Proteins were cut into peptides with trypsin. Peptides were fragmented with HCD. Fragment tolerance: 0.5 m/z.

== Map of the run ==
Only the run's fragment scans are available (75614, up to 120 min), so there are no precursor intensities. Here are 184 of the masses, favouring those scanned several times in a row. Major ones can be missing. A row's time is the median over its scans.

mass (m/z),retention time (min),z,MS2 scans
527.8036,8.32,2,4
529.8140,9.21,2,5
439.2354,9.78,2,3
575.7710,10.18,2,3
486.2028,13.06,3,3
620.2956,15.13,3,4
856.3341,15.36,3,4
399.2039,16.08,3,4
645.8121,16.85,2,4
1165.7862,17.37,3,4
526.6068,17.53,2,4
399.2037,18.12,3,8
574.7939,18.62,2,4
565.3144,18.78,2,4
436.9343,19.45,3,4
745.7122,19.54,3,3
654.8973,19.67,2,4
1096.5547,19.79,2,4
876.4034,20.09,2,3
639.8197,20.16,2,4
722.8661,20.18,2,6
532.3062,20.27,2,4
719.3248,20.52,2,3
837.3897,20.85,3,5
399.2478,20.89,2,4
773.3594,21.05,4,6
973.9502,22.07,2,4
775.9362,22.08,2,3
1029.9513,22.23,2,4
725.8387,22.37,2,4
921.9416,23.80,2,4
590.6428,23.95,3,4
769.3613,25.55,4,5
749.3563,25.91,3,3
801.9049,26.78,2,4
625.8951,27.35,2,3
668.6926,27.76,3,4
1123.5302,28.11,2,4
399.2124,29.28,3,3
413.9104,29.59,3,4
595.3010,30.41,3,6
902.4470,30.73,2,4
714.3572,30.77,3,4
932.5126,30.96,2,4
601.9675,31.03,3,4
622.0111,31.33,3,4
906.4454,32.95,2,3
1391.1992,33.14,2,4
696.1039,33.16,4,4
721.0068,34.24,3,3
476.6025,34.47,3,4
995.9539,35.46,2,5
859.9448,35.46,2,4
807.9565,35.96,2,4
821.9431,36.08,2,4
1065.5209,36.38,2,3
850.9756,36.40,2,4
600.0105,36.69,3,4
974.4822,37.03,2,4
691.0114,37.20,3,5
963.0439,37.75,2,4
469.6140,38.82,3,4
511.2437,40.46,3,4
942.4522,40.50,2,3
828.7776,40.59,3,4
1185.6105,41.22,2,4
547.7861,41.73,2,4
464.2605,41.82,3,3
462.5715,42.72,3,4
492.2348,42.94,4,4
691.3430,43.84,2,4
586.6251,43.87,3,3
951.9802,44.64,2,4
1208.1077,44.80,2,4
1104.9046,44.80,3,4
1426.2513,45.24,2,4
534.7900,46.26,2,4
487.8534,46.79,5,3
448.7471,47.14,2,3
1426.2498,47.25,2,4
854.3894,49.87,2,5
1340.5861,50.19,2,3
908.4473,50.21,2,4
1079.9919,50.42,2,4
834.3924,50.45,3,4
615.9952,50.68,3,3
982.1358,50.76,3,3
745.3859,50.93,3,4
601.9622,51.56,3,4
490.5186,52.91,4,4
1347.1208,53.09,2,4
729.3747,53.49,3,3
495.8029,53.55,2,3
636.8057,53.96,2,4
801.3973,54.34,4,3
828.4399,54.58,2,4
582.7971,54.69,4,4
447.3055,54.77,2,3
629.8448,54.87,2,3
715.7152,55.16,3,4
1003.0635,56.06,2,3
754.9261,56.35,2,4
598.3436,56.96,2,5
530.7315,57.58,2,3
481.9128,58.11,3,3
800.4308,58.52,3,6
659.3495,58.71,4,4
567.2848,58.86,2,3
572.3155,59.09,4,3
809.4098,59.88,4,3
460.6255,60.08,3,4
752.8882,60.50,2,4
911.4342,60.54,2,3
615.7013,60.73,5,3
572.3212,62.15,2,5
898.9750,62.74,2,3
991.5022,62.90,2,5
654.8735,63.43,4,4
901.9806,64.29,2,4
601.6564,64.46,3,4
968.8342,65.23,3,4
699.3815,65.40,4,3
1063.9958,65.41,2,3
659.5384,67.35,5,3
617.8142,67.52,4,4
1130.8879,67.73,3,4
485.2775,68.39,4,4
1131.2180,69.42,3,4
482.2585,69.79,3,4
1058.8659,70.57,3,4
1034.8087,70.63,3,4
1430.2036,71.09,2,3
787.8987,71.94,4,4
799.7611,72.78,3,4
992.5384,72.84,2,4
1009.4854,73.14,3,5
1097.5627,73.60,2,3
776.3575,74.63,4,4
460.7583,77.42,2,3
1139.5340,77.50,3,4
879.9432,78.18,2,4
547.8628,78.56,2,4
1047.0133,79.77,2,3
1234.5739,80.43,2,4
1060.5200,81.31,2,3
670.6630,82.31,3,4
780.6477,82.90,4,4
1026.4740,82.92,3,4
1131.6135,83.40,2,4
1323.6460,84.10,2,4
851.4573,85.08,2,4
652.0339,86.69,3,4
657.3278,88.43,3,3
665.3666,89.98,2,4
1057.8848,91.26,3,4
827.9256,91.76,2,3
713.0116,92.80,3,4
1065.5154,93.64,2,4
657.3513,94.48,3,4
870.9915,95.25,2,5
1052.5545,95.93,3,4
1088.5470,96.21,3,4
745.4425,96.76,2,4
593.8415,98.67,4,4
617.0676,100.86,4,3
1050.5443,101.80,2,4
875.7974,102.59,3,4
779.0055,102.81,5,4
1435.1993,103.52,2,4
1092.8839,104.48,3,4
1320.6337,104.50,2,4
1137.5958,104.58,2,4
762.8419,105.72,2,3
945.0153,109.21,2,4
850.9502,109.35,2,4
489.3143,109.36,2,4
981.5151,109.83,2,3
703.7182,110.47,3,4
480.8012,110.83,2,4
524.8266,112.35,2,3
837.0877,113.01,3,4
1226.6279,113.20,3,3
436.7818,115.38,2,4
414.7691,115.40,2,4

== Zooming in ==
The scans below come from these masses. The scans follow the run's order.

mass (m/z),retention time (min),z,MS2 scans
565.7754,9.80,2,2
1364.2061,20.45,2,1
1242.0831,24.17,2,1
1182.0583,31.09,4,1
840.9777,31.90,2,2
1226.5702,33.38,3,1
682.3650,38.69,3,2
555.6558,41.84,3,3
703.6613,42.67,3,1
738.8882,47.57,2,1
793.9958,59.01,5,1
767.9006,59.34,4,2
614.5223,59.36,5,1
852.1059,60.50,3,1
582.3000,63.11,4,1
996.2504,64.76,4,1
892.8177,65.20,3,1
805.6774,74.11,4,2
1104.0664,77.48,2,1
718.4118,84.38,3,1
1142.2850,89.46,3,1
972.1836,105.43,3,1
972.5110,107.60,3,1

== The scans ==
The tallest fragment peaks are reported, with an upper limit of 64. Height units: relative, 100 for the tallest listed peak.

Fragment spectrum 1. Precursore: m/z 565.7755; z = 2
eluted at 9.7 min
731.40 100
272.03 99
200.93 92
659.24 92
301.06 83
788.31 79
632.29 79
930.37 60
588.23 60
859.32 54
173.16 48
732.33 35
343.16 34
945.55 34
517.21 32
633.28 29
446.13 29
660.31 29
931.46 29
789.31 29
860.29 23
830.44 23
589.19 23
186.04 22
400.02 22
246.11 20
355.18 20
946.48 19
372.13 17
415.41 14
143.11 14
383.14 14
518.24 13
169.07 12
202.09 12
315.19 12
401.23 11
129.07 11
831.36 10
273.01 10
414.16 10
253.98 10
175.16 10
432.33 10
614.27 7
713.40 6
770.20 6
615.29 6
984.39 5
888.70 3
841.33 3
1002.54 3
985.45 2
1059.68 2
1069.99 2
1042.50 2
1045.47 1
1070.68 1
Identified fragments: 175.16 (y(1)+), 200.93 (b(2)+), 246.11 (y(2)+), 253.98 (b(3)-H2O+), 272.03 (b(3)+), 343.16 (b(4)+), 446.13 (y(4)+), 517.21 (y(5)+), 518.24 (y(5)+ isotope), 588.23 (y(6)+), 589.19 (y(6)+ isotope), 614.27 (b(7)+), 659.24 (y(7)+), 660.31 (y(7)+ isotope), 770.20 (y(8)-H2O+), 788.31 (y(8)+), 789.31 (y(8)+ isotope), 841.33 (y(9)-H2O+), 859.32 (y(9)+), 860.29 (y(9)+ isotope), 930.37 (y(10)+), 931.46 (y(10)+ isotope), 1042.50 (y(11)-NH3+)
Candidates:
  AEAAEAAAAEAR | 0.99

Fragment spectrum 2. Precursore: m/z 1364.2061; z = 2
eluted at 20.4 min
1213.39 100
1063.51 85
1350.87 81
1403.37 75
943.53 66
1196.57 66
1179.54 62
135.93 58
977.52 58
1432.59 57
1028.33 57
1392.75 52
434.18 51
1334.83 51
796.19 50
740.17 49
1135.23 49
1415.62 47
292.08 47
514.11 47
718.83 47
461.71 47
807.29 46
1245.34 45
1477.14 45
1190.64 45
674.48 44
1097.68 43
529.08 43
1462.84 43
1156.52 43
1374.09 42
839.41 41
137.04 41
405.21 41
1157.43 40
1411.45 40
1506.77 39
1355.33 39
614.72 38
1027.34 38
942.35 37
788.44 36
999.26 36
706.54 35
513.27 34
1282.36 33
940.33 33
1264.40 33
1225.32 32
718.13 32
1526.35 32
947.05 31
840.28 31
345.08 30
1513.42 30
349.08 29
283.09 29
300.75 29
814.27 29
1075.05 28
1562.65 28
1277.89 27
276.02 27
Identified fragments: none made
Candidates: no confident match

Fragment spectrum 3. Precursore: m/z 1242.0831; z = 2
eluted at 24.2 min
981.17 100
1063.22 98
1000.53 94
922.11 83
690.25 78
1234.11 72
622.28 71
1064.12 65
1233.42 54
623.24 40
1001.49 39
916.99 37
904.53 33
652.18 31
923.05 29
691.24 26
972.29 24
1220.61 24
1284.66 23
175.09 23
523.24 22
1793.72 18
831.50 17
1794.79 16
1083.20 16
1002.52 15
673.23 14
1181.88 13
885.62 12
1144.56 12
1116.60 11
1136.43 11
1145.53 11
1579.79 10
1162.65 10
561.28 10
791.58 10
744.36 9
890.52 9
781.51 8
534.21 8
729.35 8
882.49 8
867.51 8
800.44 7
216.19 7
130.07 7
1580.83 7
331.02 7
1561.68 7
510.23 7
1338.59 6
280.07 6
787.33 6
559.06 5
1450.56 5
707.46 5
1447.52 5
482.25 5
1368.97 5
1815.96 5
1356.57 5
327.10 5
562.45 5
Identified fragments: 175.09 (y(1)+), 280.07 (b(3)+), 523.24 (b(5)+), 561.28 (y(4)+), 562.45 (y(4)+ isotope), 652.18 (b(6)+), 673.23 (y(5)-NH3+), 690.25 (y(5)+), 691.24 (y(5)+ isotope), 787.33 (y(6)-H2O+), 981.17 (y(17)++), 1116.60 (y(9)+), 1233.42 (precursor-H2O++), 1450.56 (b(14)-H2O+), 1793.72 (b(17)+), 1794.79 (b(17)+ isotope)
Candidates:
  AAHQDEPQFGAQSTPLDERTER | 0.90

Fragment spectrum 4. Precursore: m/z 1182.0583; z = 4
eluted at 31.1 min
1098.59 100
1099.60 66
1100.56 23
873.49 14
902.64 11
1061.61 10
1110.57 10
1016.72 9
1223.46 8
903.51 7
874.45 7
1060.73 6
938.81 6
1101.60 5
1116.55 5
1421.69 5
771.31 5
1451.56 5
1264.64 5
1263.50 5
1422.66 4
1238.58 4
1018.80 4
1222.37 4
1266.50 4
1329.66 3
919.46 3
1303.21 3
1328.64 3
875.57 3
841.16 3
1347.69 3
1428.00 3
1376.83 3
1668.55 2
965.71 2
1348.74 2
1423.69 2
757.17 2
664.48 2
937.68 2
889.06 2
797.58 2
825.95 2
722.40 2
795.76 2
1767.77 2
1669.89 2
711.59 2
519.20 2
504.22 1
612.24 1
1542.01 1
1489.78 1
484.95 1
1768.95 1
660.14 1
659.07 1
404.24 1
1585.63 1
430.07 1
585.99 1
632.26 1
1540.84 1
Identified fragments: none made
Candidates: none found

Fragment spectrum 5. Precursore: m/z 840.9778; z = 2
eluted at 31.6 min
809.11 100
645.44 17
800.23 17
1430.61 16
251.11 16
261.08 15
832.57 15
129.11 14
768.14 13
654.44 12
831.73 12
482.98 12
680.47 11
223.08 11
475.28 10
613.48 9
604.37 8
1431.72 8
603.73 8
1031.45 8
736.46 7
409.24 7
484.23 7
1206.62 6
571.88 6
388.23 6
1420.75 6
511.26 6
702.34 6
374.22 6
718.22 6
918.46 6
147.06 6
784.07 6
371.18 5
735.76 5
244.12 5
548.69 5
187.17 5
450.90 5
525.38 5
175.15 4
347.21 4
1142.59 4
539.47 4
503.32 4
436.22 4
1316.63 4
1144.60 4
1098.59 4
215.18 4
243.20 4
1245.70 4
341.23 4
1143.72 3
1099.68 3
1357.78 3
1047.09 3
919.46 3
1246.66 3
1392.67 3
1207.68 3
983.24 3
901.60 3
Identified fragments: 129.11 (y(1)-H2O+), 147.06 (y(1)+), 187.17 (a(2)+), 215.18 (b(2)+), 243.20 (y(2)-H2O+), 244.12 (y(2)-NH3+), 261.08 (y(2)+), 371.18 (b(3)+), 374.22 (y(3)+), 475.28 (y(4)+), 482.98 (b(8)++), 484.23 (b(4)+), 604.37 (y(5)+), 645.44 (b(11)-H2O++), 654.44 (b(11)++), 680.47 (b(6)+), 768.14 (b(13)++), 831.73 (precursor-H2O++), 1206.62 (b(10)+), 1207.68 (b(10)+ isotope), 1420.75 (b(12)+)
Candidates:
  TIRIPVHM[Oxidation]IETINK | 0.99

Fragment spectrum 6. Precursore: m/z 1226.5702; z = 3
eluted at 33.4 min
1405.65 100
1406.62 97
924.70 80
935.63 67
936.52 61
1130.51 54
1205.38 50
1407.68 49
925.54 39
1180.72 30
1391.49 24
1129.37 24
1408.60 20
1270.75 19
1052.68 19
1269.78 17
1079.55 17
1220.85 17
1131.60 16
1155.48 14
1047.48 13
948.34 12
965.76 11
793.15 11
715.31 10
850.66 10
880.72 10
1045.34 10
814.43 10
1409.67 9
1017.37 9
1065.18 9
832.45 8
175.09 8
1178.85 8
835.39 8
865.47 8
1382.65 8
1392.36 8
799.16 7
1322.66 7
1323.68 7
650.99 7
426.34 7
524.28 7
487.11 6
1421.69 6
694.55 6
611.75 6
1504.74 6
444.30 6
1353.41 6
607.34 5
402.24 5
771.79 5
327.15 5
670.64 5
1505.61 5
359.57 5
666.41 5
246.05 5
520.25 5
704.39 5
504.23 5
Identified fragments: none made
Candidates: no confident match

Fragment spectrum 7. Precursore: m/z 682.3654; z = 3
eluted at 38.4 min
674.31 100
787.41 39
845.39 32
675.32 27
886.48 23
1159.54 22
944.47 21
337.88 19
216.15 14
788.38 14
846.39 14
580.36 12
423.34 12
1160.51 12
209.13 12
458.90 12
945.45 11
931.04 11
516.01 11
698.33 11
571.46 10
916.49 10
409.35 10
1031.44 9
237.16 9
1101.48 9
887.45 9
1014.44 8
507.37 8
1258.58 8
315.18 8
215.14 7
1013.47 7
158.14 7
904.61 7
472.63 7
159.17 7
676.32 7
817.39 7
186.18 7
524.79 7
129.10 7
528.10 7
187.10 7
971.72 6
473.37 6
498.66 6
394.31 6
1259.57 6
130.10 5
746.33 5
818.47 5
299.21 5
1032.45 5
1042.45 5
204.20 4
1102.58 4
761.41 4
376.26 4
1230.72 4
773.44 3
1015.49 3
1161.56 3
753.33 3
Identified fragments: 129.10 (y(1)-H2O+), 215.14 (b(2)+), 337.88 (y(7)++), 376.26 (y(4)+), 394.31 (y(8)++), 423.34 (b(8)++), 472.63 (b(9)++), 507.37 (b(10)-H2O++), 571.46 (b(11)-H2O++), 580.36 (b(11)++), 674.31 (y(7)+), 675.32 (y(7)+ isotope), 698.33 (b(7)+), 787.41 (y(8)+), 788.38 (y(8)+ isotope), 817.39 (a(8)+), 845.39 (b(8)+), 846.39 (b(8)+ isotope), 886.48 (y(9)+), 887.45 (y(9)+ isotope), 916.49 (a(9)+ or y(18)++), 944.47 (b(9)+), 945.45 (b(9)+ isotope), 1013.47 (b(10)-H2O+), 1014.44 (y(10)+), 1015.49 (y(10)+ isotope), 1031.44 (b(10)+), 1032.45 (b(10)+ isotope), 1101.48 (y(11)+), 1102.58 (y(11)+ isotope), 1159.54 (b(11)+), 1160.51 (b(11)+ isotope), 1258.58 (b(12)+), 1259.57 (b(12)+ isotope)
Candidates:
  VDAQRGAFVSQVLPNSSAAK | 0.90

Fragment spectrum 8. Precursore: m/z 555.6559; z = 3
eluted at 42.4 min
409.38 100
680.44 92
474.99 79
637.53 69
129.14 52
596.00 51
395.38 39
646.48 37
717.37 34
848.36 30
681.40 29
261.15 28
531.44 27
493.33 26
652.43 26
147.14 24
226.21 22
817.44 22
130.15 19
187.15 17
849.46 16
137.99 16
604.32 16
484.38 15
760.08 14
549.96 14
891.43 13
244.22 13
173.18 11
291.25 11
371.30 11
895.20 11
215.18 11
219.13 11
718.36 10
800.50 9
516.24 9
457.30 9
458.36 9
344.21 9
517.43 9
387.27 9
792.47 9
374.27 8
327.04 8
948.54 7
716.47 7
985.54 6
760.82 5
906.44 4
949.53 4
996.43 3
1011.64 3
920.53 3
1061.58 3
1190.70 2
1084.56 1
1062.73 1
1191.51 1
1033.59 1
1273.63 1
Against scan 5, this peptide measures about 16.00 Da lighter. Shared peaks include scan 5's b(2)+, b(3)+, b(6)+, y(1)+, y(2)+, y(3)+ and y(5)+. Shifted by that mass, divided by the ion's charge: scan 5's b(8)++ to 474.99, b(10)+ to 1190.70, b(11)++ to 646.48, b(13)++ to 760.08.
Identified fragments: 129.14 (y(1)-H2O+), 147.14 (y(1)+), 187.15 (a(2)+), 215.18 (b(2)+), 244.22 (y(2)-NH3+), 261.15 (y(2)+), 291.25 (b(5)++), 371.30 (b(3)+), 374.27 (y(3)+), 409.38 (b(7)++), 457.30 (y(4)-H2O+), 474.99 (b(8)++), 493.33 (y(8)++), 531.44 (b(9)++), 549.96 (precursor-H2O+++), 596.00 (b(10)++), 604.32 (y(5)+), 637.53 (b(11)-H2O++), 646.48 (b(11)++), 652.43 (a(6)+), 680.44 (b(6)+), 681.40 (b(6)+ isotope), 717.37 (y(6)+), 718.36 (y(6)+ isotope), 760.08 (b(13)++), 800.50 (b(7)-NH3+), 817.44 (b(7)+), 848.36 (y(7)+), 849.46 (y(7)+ isotope), 920.53 (a(8)+), 948.54 (b(8)+), 949.53 (b(8)+ isotope), 985.54 (y(8)+), 1061.58 (b(9)+), 1062.73 (b(9)+ isotope), 1084.56 (y(9)+), 1190.70 (b(10)+), 1191.51 (b(10)+ isotope)
Candidates:
  TIRIPVHMIETINK | 0.99

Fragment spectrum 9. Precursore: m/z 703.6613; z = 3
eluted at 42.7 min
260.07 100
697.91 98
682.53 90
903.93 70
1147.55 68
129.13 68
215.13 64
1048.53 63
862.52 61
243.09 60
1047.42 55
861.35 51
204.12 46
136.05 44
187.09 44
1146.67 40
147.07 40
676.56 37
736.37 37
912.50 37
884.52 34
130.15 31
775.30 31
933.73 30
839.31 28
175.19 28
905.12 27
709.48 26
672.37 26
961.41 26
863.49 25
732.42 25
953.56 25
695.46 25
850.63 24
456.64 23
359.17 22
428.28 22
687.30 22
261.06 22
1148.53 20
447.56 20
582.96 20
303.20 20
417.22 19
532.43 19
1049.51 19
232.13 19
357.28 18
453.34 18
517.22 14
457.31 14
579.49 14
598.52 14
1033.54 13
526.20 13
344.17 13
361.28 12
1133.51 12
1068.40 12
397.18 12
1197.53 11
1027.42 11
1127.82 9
Identified fragments: 129.13 (y(1)-H2O+), 147.07 (y(1)+), 187.09 (y(2)-NH3+), 204.12 (y(2)+), 303.20 (y(3)+), 517.22 (b(13)+++), 687.30 (y(12)++), 697.91 (precursor-H2O+++), 709.48 (b(12)-H2O++), 736.37 (b(6)+), 775.30 (y(7)+ or b(13)++), 839.31 (b(14)++ or a(7)+), 912.50 (y(8)+), 953.56 (b(16)++), 1027.42 (y(9)+), 1197.53 (b(10)+)
Candidates:
  M[Oxidation]RFGIDMNTDHTLEEVGK | 0.85
  MRFGIDM[Oxidation]NTDHTLEEVGK | 0.05
Localization is not certain.

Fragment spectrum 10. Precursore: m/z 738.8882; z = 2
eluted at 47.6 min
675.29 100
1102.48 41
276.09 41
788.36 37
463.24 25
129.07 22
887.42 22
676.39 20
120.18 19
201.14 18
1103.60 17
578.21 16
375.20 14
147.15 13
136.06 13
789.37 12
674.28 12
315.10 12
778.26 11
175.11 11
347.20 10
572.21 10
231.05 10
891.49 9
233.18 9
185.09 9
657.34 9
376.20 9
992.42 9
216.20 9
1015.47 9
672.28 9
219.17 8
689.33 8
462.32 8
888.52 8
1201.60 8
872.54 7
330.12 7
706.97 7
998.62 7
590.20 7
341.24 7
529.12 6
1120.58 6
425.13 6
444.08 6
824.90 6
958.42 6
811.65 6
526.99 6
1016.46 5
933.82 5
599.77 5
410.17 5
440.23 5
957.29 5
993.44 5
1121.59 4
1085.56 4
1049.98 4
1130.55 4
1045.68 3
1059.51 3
Identified fragments: 120.18 (immonium F), 129.07 (b(2)+), 147.15 (y(1)+), 201.14 (y(2)-NH3+), 276.09 (b(3)+), 347.20 (a(4)+), 375.20 (b(4)+), 376.20 (y(4)+), 462.32 (b(5)+), 463.24 (y(5)+), 572.21 (b(6)-H2O+), 578.21 (y(6)+), 590.20 (b(6)+), 657.34 (y(7)-H2O+), 672.28 (b(7)-NH3+), 675.29 (y(7)+), 676.39 (y(7)+ isotope), 689.33 (b(7)+), 788.36 (y(8)+), 789.37 (y(8)+ isotope), 887.42 (y(9)+), 888.52 (y(9)+ isotope), 998.62 (y(10)-NH3+), 1015.47 (y(10)+), 1016.46 (y(10)+ isotope), 1085.56 (y(11)-NH3+), 1102.48 (y(11)+), 1103.60 (y(11)+ isotope), 1201.60 (y(12)+)
Candidates:
  GAFVSQVLPN[Deamidated]SSAAK | 0.99

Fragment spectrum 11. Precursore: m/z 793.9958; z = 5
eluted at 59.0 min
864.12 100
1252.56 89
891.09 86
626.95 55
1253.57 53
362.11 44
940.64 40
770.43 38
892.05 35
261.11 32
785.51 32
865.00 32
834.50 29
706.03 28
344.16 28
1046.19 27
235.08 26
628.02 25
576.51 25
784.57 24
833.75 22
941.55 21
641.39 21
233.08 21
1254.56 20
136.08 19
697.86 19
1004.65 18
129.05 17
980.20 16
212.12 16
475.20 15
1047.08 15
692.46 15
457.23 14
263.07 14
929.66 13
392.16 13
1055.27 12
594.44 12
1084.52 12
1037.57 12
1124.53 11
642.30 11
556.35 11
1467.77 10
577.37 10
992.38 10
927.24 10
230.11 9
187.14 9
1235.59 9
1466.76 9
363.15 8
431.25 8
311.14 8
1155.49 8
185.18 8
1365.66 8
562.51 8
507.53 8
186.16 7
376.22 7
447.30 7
Identified fragments: 129.05 (y(1)-H2O+), 136.08 (immonium Y), 235.08 (a(2)+), 261.11 (y(2)+), 263.07 (b(2)+), 376.22 (y(3)+), 392.16 (b(3)+), 626.95 (y(11)++), 641.39 (b(11)++), 706.03 (b(12)++), 864.12 (y(15)++), 891.09 (b(15)++), 929.66 (y(16)++), 940.64 (b(16)++), 980.20 (y(17)++), 1004.65 (b(17)++), 1046.19 (b(18)-H2O++), 1055.27 (b(18)++), 1084.52 (y(9)+), 1124.53 (a(10)+), 1155.49 (y(10)+), 1235.59 (y(11)-NH3+ or y(32)+++), 1252.56 (y(11)+), 1253.57 (y(11)+ isotope), 1365.66 (y(12)+), 1466.76 (y(13)+), 1467.77 (y(13)+ isotope)
Candidates:
  YVEVHRPLSAEEQQNVQTMPYTLPAGFTQFKDNK | 0.99

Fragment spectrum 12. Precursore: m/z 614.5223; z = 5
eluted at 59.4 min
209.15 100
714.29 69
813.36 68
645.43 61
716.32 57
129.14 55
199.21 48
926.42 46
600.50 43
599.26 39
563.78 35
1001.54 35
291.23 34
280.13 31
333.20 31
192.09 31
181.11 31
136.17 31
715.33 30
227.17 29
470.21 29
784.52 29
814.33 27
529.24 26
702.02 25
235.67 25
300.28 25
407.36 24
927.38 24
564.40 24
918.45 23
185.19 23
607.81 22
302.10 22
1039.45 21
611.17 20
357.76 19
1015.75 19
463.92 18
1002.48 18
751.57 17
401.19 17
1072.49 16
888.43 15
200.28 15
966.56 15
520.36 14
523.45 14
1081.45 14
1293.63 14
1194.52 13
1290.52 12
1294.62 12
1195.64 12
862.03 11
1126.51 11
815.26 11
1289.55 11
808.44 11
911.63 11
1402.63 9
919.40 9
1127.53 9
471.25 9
Identified fragments: 136.17 (immonium Y), 181.11 (a(2)+), 209.15 (b(2)+), 235.67 (y(4)++), 280.13 (b(3)+), 300.28 (y(5)++), 333.20 (y(3)+), 357.76 (y(6)++), 407.36 (y(7)++), 463.92 (y(8)++), 470.21 (y(4)+), 471.25 (y(4)+ isotope), 520.36 (y(9)++), 523.45 (y(14)+++), 563.78 (b(10)++), 599.26 (y(5)+), 611.17 (precursor-H2O^5), 645.43 (b(11)++), 702.02 (b(12)++), 714.29 (y(6)+), 715.33 (y(6)+ isotope), 751.57 (b(13)++), 784.52 (y(14)++), 813.36 (y(7)+), 814.33 (y(7)+ isotope), 926.42 (y(8)+), 927.38 (y(8)+ isotope), 1015.75 (b(18)++), 1039.45 (y(9)+), 1072.49 (b(19)++), 1126.51 (b(10)+), 1127.53 (b(10)+ isotope), 1289.55 (b(11)+), 1402.63 (b(12)+)
Candidates:
  AHALFTRDVDYIVKDGEVIIVDEHTGR | 0.99

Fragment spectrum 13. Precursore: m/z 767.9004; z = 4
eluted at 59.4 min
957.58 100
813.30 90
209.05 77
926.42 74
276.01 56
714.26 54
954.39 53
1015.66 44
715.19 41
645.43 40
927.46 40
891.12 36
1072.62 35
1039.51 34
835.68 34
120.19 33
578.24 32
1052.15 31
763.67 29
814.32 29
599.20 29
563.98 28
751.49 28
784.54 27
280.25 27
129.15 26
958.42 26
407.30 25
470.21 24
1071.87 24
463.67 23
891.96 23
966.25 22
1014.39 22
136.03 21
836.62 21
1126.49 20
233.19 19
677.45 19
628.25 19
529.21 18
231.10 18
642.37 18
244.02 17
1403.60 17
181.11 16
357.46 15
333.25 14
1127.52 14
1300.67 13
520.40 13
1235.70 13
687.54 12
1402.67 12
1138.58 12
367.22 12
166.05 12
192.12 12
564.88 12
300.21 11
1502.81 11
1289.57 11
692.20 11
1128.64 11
The same neutral mass as scan 12, in a different charge state and at about the same time. Recurring here: scan 12's y(6)+, y(7)+, y(7)++, y(8)+, y(8)++, y(9)+, y(9)++ and y(14)++.
Identified fragments: 120.19 (immonium F), 136.03 (immonium Y), 181.11 (a(2)+), 209.05 (b(2)+), 300.21 (y(5)++), 333.25 (y(3)+), 407.30 (y(7)++), 463.67 (y(8)++), 470.21 (y(4)+), 520.40 (y(9)++), 563.98 (b(10)++), 599.20 (y(5)+), 645.43 (b(11)++), 677.45 (b(18)+++), 714.26 (y(6)+), 751.49 (b(13)++), 763.67 (precursor-H2O++++), 784.54 (y(14)++), 813.30 (y(7)+), 814.32 (y(7)+ isotope), 926.42 (y(8)+), 927.46 (y(8)+ isotope), 954.39 (y(25)+++), 966.25 (b(17)++), 1015.66 (b(18)++), 1039.51 (y(9)+), 1071.87 (b(19)++), 1126.49 (b(10)+), 1127.52 (b(10)+ isotope), 1138.58 (y(10)+), 1235.70 (b(22)++), 1289.57 (b(11)+), 1402.67 (b(12)+)
Candidates:
  AHALFTRDVDYIVKDGEVIIVDEHTGR | 0.99

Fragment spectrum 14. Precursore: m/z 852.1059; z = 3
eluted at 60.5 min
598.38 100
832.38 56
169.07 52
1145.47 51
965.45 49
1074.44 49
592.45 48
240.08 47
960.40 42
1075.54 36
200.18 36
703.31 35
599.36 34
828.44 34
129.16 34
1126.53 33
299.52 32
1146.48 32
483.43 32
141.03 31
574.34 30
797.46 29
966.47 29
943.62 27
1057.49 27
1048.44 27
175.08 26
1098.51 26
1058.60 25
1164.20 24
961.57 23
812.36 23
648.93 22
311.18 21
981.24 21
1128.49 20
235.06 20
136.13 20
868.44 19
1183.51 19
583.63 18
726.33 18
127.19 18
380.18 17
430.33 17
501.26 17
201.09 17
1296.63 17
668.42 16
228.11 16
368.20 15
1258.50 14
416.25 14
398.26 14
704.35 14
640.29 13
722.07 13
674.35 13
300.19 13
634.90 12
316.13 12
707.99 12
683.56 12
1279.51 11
Identified fragments: none made
Candidates: unassigned

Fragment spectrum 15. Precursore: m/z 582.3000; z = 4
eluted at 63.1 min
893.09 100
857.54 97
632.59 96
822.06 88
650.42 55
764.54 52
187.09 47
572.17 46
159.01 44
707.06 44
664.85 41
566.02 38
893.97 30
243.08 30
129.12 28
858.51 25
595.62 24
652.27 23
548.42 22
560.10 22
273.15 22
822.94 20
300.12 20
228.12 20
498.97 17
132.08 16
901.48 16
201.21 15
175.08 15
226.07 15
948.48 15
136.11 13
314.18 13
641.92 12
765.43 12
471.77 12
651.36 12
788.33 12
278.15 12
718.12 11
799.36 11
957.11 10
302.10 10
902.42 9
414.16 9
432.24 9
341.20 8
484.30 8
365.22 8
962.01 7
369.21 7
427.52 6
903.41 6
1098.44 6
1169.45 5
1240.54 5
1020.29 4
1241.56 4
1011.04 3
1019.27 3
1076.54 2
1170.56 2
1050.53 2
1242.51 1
Identified fragments: 159.01 (a(2)+), 175.08 (y(1)+), 187.09 (b(2)+), 273.15 (y(4)++), 300.12 (b(3)+), 414.16 (b(4)+), 432.24 (y(3)+), 471.77 (y(11)+++), 548.42 (y(13)+++), 572.17 (y(14)+++), 650.42 (y(10)++), 707.06 (y(11)++), 718.12 (b(19)+++), 764.54 (y(12)++), 788.33 (y(6)+), 799.36 (b(8)+), 822.06 (y(13)++), 857.54 (y(14)++), 893.09 (y(15)++), 901.48 (y(7)+), 902.42 (y(7)+ isotope), 957.11 (y(16)++), 1076.54 (b(19)++)
Candidates:
  DALNQAADDLNQRLQDLKER | 0.99

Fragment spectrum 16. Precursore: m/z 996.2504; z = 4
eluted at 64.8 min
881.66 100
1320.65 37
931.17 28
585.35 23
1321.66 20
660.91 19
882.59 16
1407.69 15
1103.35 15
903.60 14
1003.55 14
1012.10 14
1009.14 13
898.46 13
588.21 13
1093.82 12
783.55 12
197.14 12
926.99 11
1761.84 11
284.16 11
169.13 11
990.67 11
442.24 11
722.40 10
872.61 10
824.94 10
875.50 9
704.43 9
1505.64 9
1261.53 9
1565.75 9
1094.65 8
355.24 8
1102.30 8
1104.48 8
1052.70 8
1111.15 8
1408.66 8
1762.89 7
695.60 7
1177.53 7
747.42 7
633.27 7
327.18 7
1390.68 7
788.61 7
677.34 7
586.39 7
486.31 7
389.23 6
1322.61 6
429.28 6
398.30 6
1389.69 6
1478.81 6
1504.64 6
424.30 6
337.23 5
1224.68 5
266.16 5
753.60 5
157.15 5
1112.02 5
Identified fragments: 389.23 (y(3)+), 429.28 (b(4)+), 486.31 (b(5)+), 585.35 (y(5)+), 586.39 (y(5)+ isotope), 633.27 (b(6)+), 660.91 (y(12)++), 704.43 (y(13)++ or y(6)-H2O+), 722.40 (y(6)+), 747.42 (b(7)+), 783.55 (y(15)++), 824.94 (b(16)++), 875.50 (b(8)+), 881.66 (y(17)++), 898.46 (b(17)++), 926.99 (b(18)++), 931.17 (y(18)++), 1009.14 (y(20)++), 1012.10 (b(20)++), 1093.82 (y(22)++), 1103.35 (b(10)+), 1104.48 (b(10)+ isotope), 1224.68 (y(24)++), 1261.53 (b(12)+), 1320.65 (y(12)+), 1321.66 (y(12)+ isotope), 1389.69 (y(13)-H2O+), 1390.68 (y(13)-NH3+), 1407.69 (y(13)+), 1408.66 (y(13)+ isotope), 1478.81 (y(14)+), 1565.75 (y(15)+), 1761.84 (y(17)+), 1762.89 (y(17)+ isotope)
Candidates:
  NRGTGFNQNNGTGSENFGLGVVPVSASPSSVEVHPVLEK | 0.99

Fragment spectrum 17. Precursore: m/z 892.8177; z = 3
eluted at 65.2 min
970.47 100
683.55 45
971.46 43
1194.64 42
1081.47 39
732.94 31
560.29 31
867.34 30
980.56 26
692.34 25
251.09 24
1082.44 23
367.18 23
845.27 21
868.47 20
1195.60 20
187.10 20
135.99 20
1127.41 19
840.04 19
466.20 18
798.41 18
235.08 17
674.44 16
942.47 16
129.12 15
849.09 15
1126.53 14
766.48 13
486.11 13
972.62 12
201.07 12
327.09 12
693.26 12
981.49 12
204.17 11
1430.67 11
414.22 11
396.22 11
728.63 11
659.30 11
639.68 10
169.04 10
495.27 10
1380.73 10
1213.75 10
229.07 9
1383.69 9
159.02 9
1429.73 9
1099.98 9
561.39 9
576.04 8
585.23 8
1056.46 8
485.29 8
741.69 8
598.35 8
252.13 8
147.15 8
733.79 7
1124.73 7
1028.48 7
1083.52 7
Identified fragments: 129.12 (y(1)-H2O+), 135.99 (immonium Y), 147.15 (y(1)+), 187.10 (y(2)-NH3+), 204.17 (y(2)+), 251.09 (b(2)+), 367.18 (y(3)+), 466.20 (y(4)+), 585.23 (b(10)++), 683.55 (b(12)-H2O++), 692.34 (b(12)++), 732.94 (b(13)-H2O++), 741.69 (b(13)++), 766.48 (y(7)+), 798.41 (b(14)++), 840.04 (b(15)-H2O++), 849.09 (b(15)++), 867.34 (y(8)+), 868.47 (y(8)+ isotope), 942.47 (a(8)+), 970.47 (b(8)+), 971.46 (b(8)+ isotope), 980.56 (y(9)+), 981.49 (y(9)+ isotope), 1056.46 (b(19)++), 1081.47 (y(10)+ or y(20)++), 1194.64 (y(11)+), 1195.60 (y(11)+ isotope), 1213.75 (y(22)++), 1380.73 (y(13)+), 1383.69 (b(12)+)
Candidates:
  LHTYRDAIPTQSVLTITSNVVYGK | 0.99

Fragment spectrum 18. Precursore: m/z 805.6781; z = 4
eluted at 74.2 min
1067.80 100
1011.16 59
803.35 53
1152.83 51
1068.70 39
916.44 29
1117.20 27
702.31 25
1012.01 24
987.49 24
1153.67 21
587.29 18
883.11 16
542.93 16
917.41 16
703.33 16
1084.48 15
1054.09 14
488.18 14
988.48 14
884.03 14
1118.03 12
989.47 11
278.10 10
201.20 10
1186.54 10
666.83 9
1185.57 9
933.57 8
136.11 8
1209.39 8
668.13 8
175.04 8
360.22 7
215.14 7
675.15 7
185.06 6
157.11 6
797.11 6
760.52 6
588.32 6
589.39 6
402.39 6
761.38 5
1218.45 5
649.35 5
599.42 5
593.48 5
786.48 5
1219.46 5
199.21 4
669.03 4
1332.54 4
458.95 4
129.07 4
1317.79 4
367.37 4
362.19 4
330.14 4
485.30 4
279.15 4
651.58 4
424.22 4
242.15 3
Identified fragments: 136.11 (immonium Y), 157.11 (y(1)-H2O+), 175.04 (y(1)+), 201.20 (b(2)+), 360.22 (y(3)+), 402.39 (y(7)++), 458.95 (y(8)++), 488.18 (y(4)+), 587.29 (y(5)+), 588.32 (y(5)+ isotope), 702.31 (y(6)+), 761.38 (b(6)+), 803.35 (y(7)+), 916.44 (y(8)+), 917.41 (y(8)+ isotope), 987.49 (y(9)+), 988.48 (y(9)+ isotope), 1011.16 (b(17)++), 1067.80 (b(18)++), 1117.20 (b(19)++), 1152.83 (b(20)++), 1209.39 (b(21)++), 1218.45 (b(10)+), 1219.46 (b(10)+ isotope)
Candidates:
  EAIYRQLDQTTQRFNVGLVAITDVQNAR | 0.99

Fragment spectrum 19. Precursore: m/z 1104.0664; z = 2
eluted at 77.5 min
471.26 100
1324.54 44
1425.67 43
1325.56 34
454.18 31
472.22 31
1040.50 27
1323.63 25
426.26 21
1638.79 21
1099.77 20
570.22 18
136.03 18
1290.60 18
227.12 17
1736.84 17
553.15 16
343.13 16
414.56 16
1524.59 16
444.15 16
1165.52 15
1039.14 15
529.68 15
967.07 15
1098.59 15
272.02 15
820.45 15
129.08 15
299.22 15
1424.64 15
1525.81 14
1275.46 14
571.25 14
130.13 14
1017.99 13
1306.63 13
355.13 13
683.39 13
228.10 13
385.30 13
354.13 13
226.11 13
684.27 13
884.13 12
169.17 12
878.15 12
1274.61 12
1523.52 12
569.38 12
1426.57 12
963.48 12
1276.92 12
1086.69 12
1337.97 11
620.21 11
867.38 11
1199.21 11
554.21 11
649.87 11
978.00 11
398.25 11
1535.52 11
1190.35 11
Identified fragments: 129.08 (y(1)-H2O+), 136.03 (immonium Y), 299.22 (y(3)-H2O+), 355.13 (b(4)-H2O+), 444.15 (a(5)+), 454.18 (b(5)-H2O+), 471.26 (y(5)+), 553.15 (b(6)-H2O+), 570.22 (y(6)+), 571.25 (b(6)+), 820.45 (y(8)+), 867.38 (b(9)-NH3+), 963.48 (b(10)-H2O+), 1306.63 (y(12)-NH3+), 1323.63 (y(12)+), 1424.64 (y(13)+), 1736.84 (b(16)+)
Candidates:
  Q[Deamidated]ADGVVIVTPEYNYSVPGGLK | 0.90

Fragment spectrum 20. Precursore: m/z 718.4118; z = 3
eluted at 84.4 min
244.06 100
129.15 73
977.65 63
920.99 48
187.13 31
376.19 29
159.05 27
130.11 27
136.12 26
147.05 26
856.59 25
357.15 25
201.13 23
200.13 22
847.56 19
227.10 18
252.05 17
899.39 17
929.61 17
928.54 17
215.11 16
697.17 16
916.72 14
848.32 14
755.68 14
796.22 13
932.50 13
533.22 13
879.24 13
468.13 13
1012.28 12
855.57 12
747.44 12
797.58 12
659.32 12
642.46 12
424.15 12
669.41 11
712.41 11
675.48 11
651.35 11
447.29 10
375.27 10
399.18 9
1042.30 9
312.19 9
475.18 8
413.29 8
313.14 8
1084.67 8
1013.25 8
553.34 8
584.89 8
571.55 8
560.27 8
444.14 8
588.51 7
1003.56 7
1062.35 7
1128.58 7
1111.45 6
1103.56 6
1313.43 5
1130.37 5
Identified fragments: 129.15 (y(1)-H2O+), 147.05 (y(1)+), 200.13 (b(2)+), 244.06 (y(4)++), 357.15 (y(3)+), 424.15 (b(4)-H2O+), 571.55 (y(15)+++), 584.89 (y(10)++), 642.46 (y(11)++ or b(6)+), 669.41 (y(6)-NH3+), 712.41 (precursor-H2O+++), 847.56 (y(15)-H2O++), 856.59 (y(15)++), 899.39 (b(16)++), 920.99 (y(16)++), 977.65 (y(17)++)
Candidates:
  AKLESLVEDLVNRSIEPLK | 0.99

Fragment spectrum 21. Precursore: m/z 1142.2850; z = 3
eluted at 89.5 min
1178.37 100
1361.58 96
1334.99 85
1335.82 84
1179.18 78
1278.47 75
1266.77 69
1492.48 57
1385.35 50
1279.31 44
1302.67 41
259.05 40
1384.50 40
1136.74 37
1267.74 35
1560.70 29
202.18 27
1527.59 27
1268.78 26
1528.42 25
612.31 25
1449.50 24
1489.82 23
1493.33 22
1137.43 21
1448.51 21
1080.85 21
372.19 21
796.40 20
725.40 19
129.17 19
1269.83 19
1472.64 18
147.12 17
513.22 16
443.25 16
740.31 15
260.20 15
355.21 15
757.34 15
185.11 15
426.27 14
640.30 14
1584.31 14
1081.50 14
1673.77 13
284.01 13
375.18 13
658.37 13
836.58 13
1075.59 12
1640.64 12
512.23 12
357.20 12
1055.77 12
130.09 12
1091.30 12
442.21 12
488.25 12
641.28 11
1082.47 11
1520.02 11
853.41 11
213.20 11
Identified fragments: 129.17 (y(1)-H2O+), 147.12 (y(1)+), 185.11 (b(2)-NH3+), 202.18 (b(2)+), 259.05 (b(3)+), 355.21 (b(4)-NH3+), 372.19 (b(4)+), 426.27 (b(5)-NH3+), 443.25 (b(5)+), 488.25 (y(4)+), 512.23 (b(6)-H2O+), 513.22 (b(6)-NH3+), 640.30 (b(7)-H2O+), 658.37 (b(7)+), 740.31 (b(8)-NH3+), 757.34 (b(8)+), 836.58 (y(14)++), 853.41 (b(9)-NH3+), 1055.77 (b(20)++), 1075.59 (y(29)+++), 1081.50 (y(18)++), 1178.37 (y(20)++), 1278.47 (y(22)++), 1334.99 (y(23)++), 1384.50 (y(24)++), 1448.51 (y(25)++), 1527.59 (y(27)++), 1584.31 (y(28)++)
Candidates:
  NSGLASQVISLPPFQVDLSRRELSINDEVIK | 0.99

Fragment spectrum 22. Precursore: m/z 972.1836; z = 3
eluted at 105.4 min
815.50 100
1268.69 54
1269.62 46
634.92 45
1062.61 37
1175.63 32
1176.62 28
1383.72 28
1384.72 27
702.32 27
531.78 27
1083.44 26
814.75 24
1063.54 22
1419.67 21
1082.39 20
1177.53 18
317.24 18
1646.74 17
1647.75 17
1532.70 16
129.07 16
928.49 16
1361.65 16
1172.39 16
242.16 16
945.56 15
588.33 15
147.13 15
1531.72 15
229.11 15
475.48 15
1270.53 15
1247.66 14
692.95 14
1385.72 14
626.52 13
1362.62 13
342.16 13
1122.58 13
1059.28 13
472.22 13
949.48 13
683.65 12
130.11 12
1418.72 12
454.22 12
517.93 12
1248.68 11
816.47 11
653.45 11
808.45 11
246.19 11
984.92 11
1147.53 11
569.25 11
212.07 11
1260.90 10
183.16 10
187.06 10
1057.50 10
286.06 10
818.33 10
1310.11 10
Identified fragments: 129.07 (y(1)-H2O+), 147.13 (y(1)+), 229.11 (y(2)-NH3+), 242.16 (b(2)+), 246.19 (y(2)+), 317.24 (y(3)+), 342.16 (a(3)+), 475.48 (b(7)++), 531.78 (b(8)++), 588.33 (y(6)+), 634.92 (y(12)++), 702.32 (y(7)+), 815.50 (y(8)+), 816.47 (y(8)+ isotope), 818.33 (b(6)+), 928.49 (y(9)+), 949.48 (b(7)+), 984.92 (b(17)-H2O++), 1057.50 (y(10)+), 1062.61 (b(8)+), 1063.54 (b(8)+ isotope), 1175.63 (b(9)+), 1176.62 (b(9)+ isotope), 1268.69 (y(12)+), 1269.62 (y(12)+ isotope), 1361.65 (b(11)+), 1362.62 (b(11)+ isotope), 1383.72 (y(13)+), 1418.72 (b(12)+), 1531.72 (b(13)+), 1532.70 (b(13)+ isotope), 1646.74 (b(14)+), 1647.75 (b(14)+ isotope)
Candidates:
  LQQYREMLIADGIDPNELLNSLAAVK | 0.99

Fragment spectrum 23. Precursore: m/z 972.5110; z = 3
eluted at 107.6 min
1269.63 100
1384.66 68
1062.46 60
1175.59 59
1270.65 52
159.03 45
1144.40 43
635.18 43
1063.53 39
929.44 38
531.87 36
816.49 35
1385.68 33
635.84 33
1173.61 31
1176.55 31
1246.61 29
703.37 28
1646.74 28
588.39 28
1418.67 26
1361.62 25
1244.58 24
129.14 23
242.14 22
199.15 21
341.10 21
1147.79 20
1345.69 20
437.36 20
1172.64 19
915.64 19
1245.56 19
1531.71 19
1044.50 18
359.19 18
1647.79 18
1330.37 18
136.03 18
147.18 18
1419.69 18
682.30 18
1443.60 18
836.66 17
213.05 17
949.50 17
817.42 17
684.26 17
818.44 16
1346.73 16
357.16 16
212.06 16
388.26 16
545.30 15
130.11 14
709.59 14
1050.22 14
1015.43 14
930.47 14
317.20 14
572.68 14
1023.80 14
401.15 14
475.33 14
Compared with scan 22, this peptide measures about 0.98 Da heavier. Shared peaks include that scan's b(9)+, b(11)+, b(12)+, b(13)+, b(14)+, y(1)+, y(3)+ and y(12)++.
Identified fragments: 129.14 (y(1)-H2O+), 136.03 (immonium Y), 147.18 (y(1)+), 159.03 (y(3)++), 242.14 (b(2)+), 317.20 (y(3)+), 388.26 (y(4)+), 475.33 (b(7)++), 531.87 (b(8)++), 588.39 (y(6)+ or b(9)++), 635.18 (y(12)++), 703.37 (y(7)+), 816.49 (y(8)+), 817.42 (y(8)+ isotope), 929.44 (y(9)+ or b(16)++), 949.50 (b(7)+), 1044.50 (b(8)-H2O+), 1062.46 (b(8)+), 1063.53 (b(8)+ isotope), 1172.64 (y(11)+), 1175.59 (b(9)+), 1176.55 (b(9)+ isotope), 1246.61 (b(10)+), 1269.63 (y(12)+), 1270.65 (y(12)+ isotope), 1361.62 (b(11)+), 1384.66 (y(13)+), 1385.68 (y(13)+ isotope), 1418.67 (b(12)+), 1419.69 (b(12)+ isotope), 1531.71 (b(13)+), 1646.74 (b(14)+), 1647.79 (b(14)+ isotope)
Candidates:
  LQQYREMLIADGIDPNELLN[Deamidated]SLAAVK | 0.98

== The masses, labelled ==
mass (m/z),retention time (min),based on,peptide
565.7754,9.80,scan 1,AEAAEAAAAEAR
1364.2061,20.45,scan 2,no label
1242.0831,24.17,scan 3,AAHQDEPQFGAQSTPLDERTER
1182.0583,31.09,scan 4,no label
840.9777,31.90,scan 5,TIRIPVHM[Oxidation]IETINK
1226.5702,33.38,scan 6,no label
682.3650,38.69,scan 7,VDAQRGAFVSQVLPNSSAAK
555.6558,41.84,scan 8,TIRIPVHMIETINK
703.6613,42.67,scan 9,M[Oxidation]RFGIDMNTDHTLEEVGK (site uncertain)
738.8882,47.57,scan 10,GAFVSQVLPN[Deamidated]SSAAK
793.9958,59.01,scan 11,YVEVHRPLSAEEQQNVQTMPYTLPAGFTQFKDNK
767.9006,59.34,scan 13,AHALFTRDVDYIVKDGEVIIVDEHTGR
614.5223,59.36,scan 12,AHALFTRDVDYIVKDGEVIIVDEHTGR
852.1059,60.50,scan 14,no label
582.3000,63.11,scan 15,DALNQAADDLNQRLQDLKER
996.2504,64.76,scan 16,NRGTGFNQNNGTGSENFGLGVVPVSASPSSVEVHPVLEK
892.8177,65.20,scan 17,LHTYRDAIPTQSVLTITSNVVYGK
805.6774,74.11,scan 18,EAIYRQLDQTTQRFNVGLVAITDVQNAR
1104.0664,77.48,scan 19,Q[Deamidated]ADGVVIVTPEYNYSVPGGLK
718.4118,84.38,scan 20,AKLESLVEDLVNRSIEPLK
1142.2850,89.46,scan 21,NSGLASQVISLPPFQVDLSRRELSINDEVIK
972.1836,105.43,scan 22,LQQYREMLIADGIDPNELLNSLAAVK
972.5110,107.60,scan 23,LQQYREMLIADGIDPNELLN[Deamidated]SLAAVK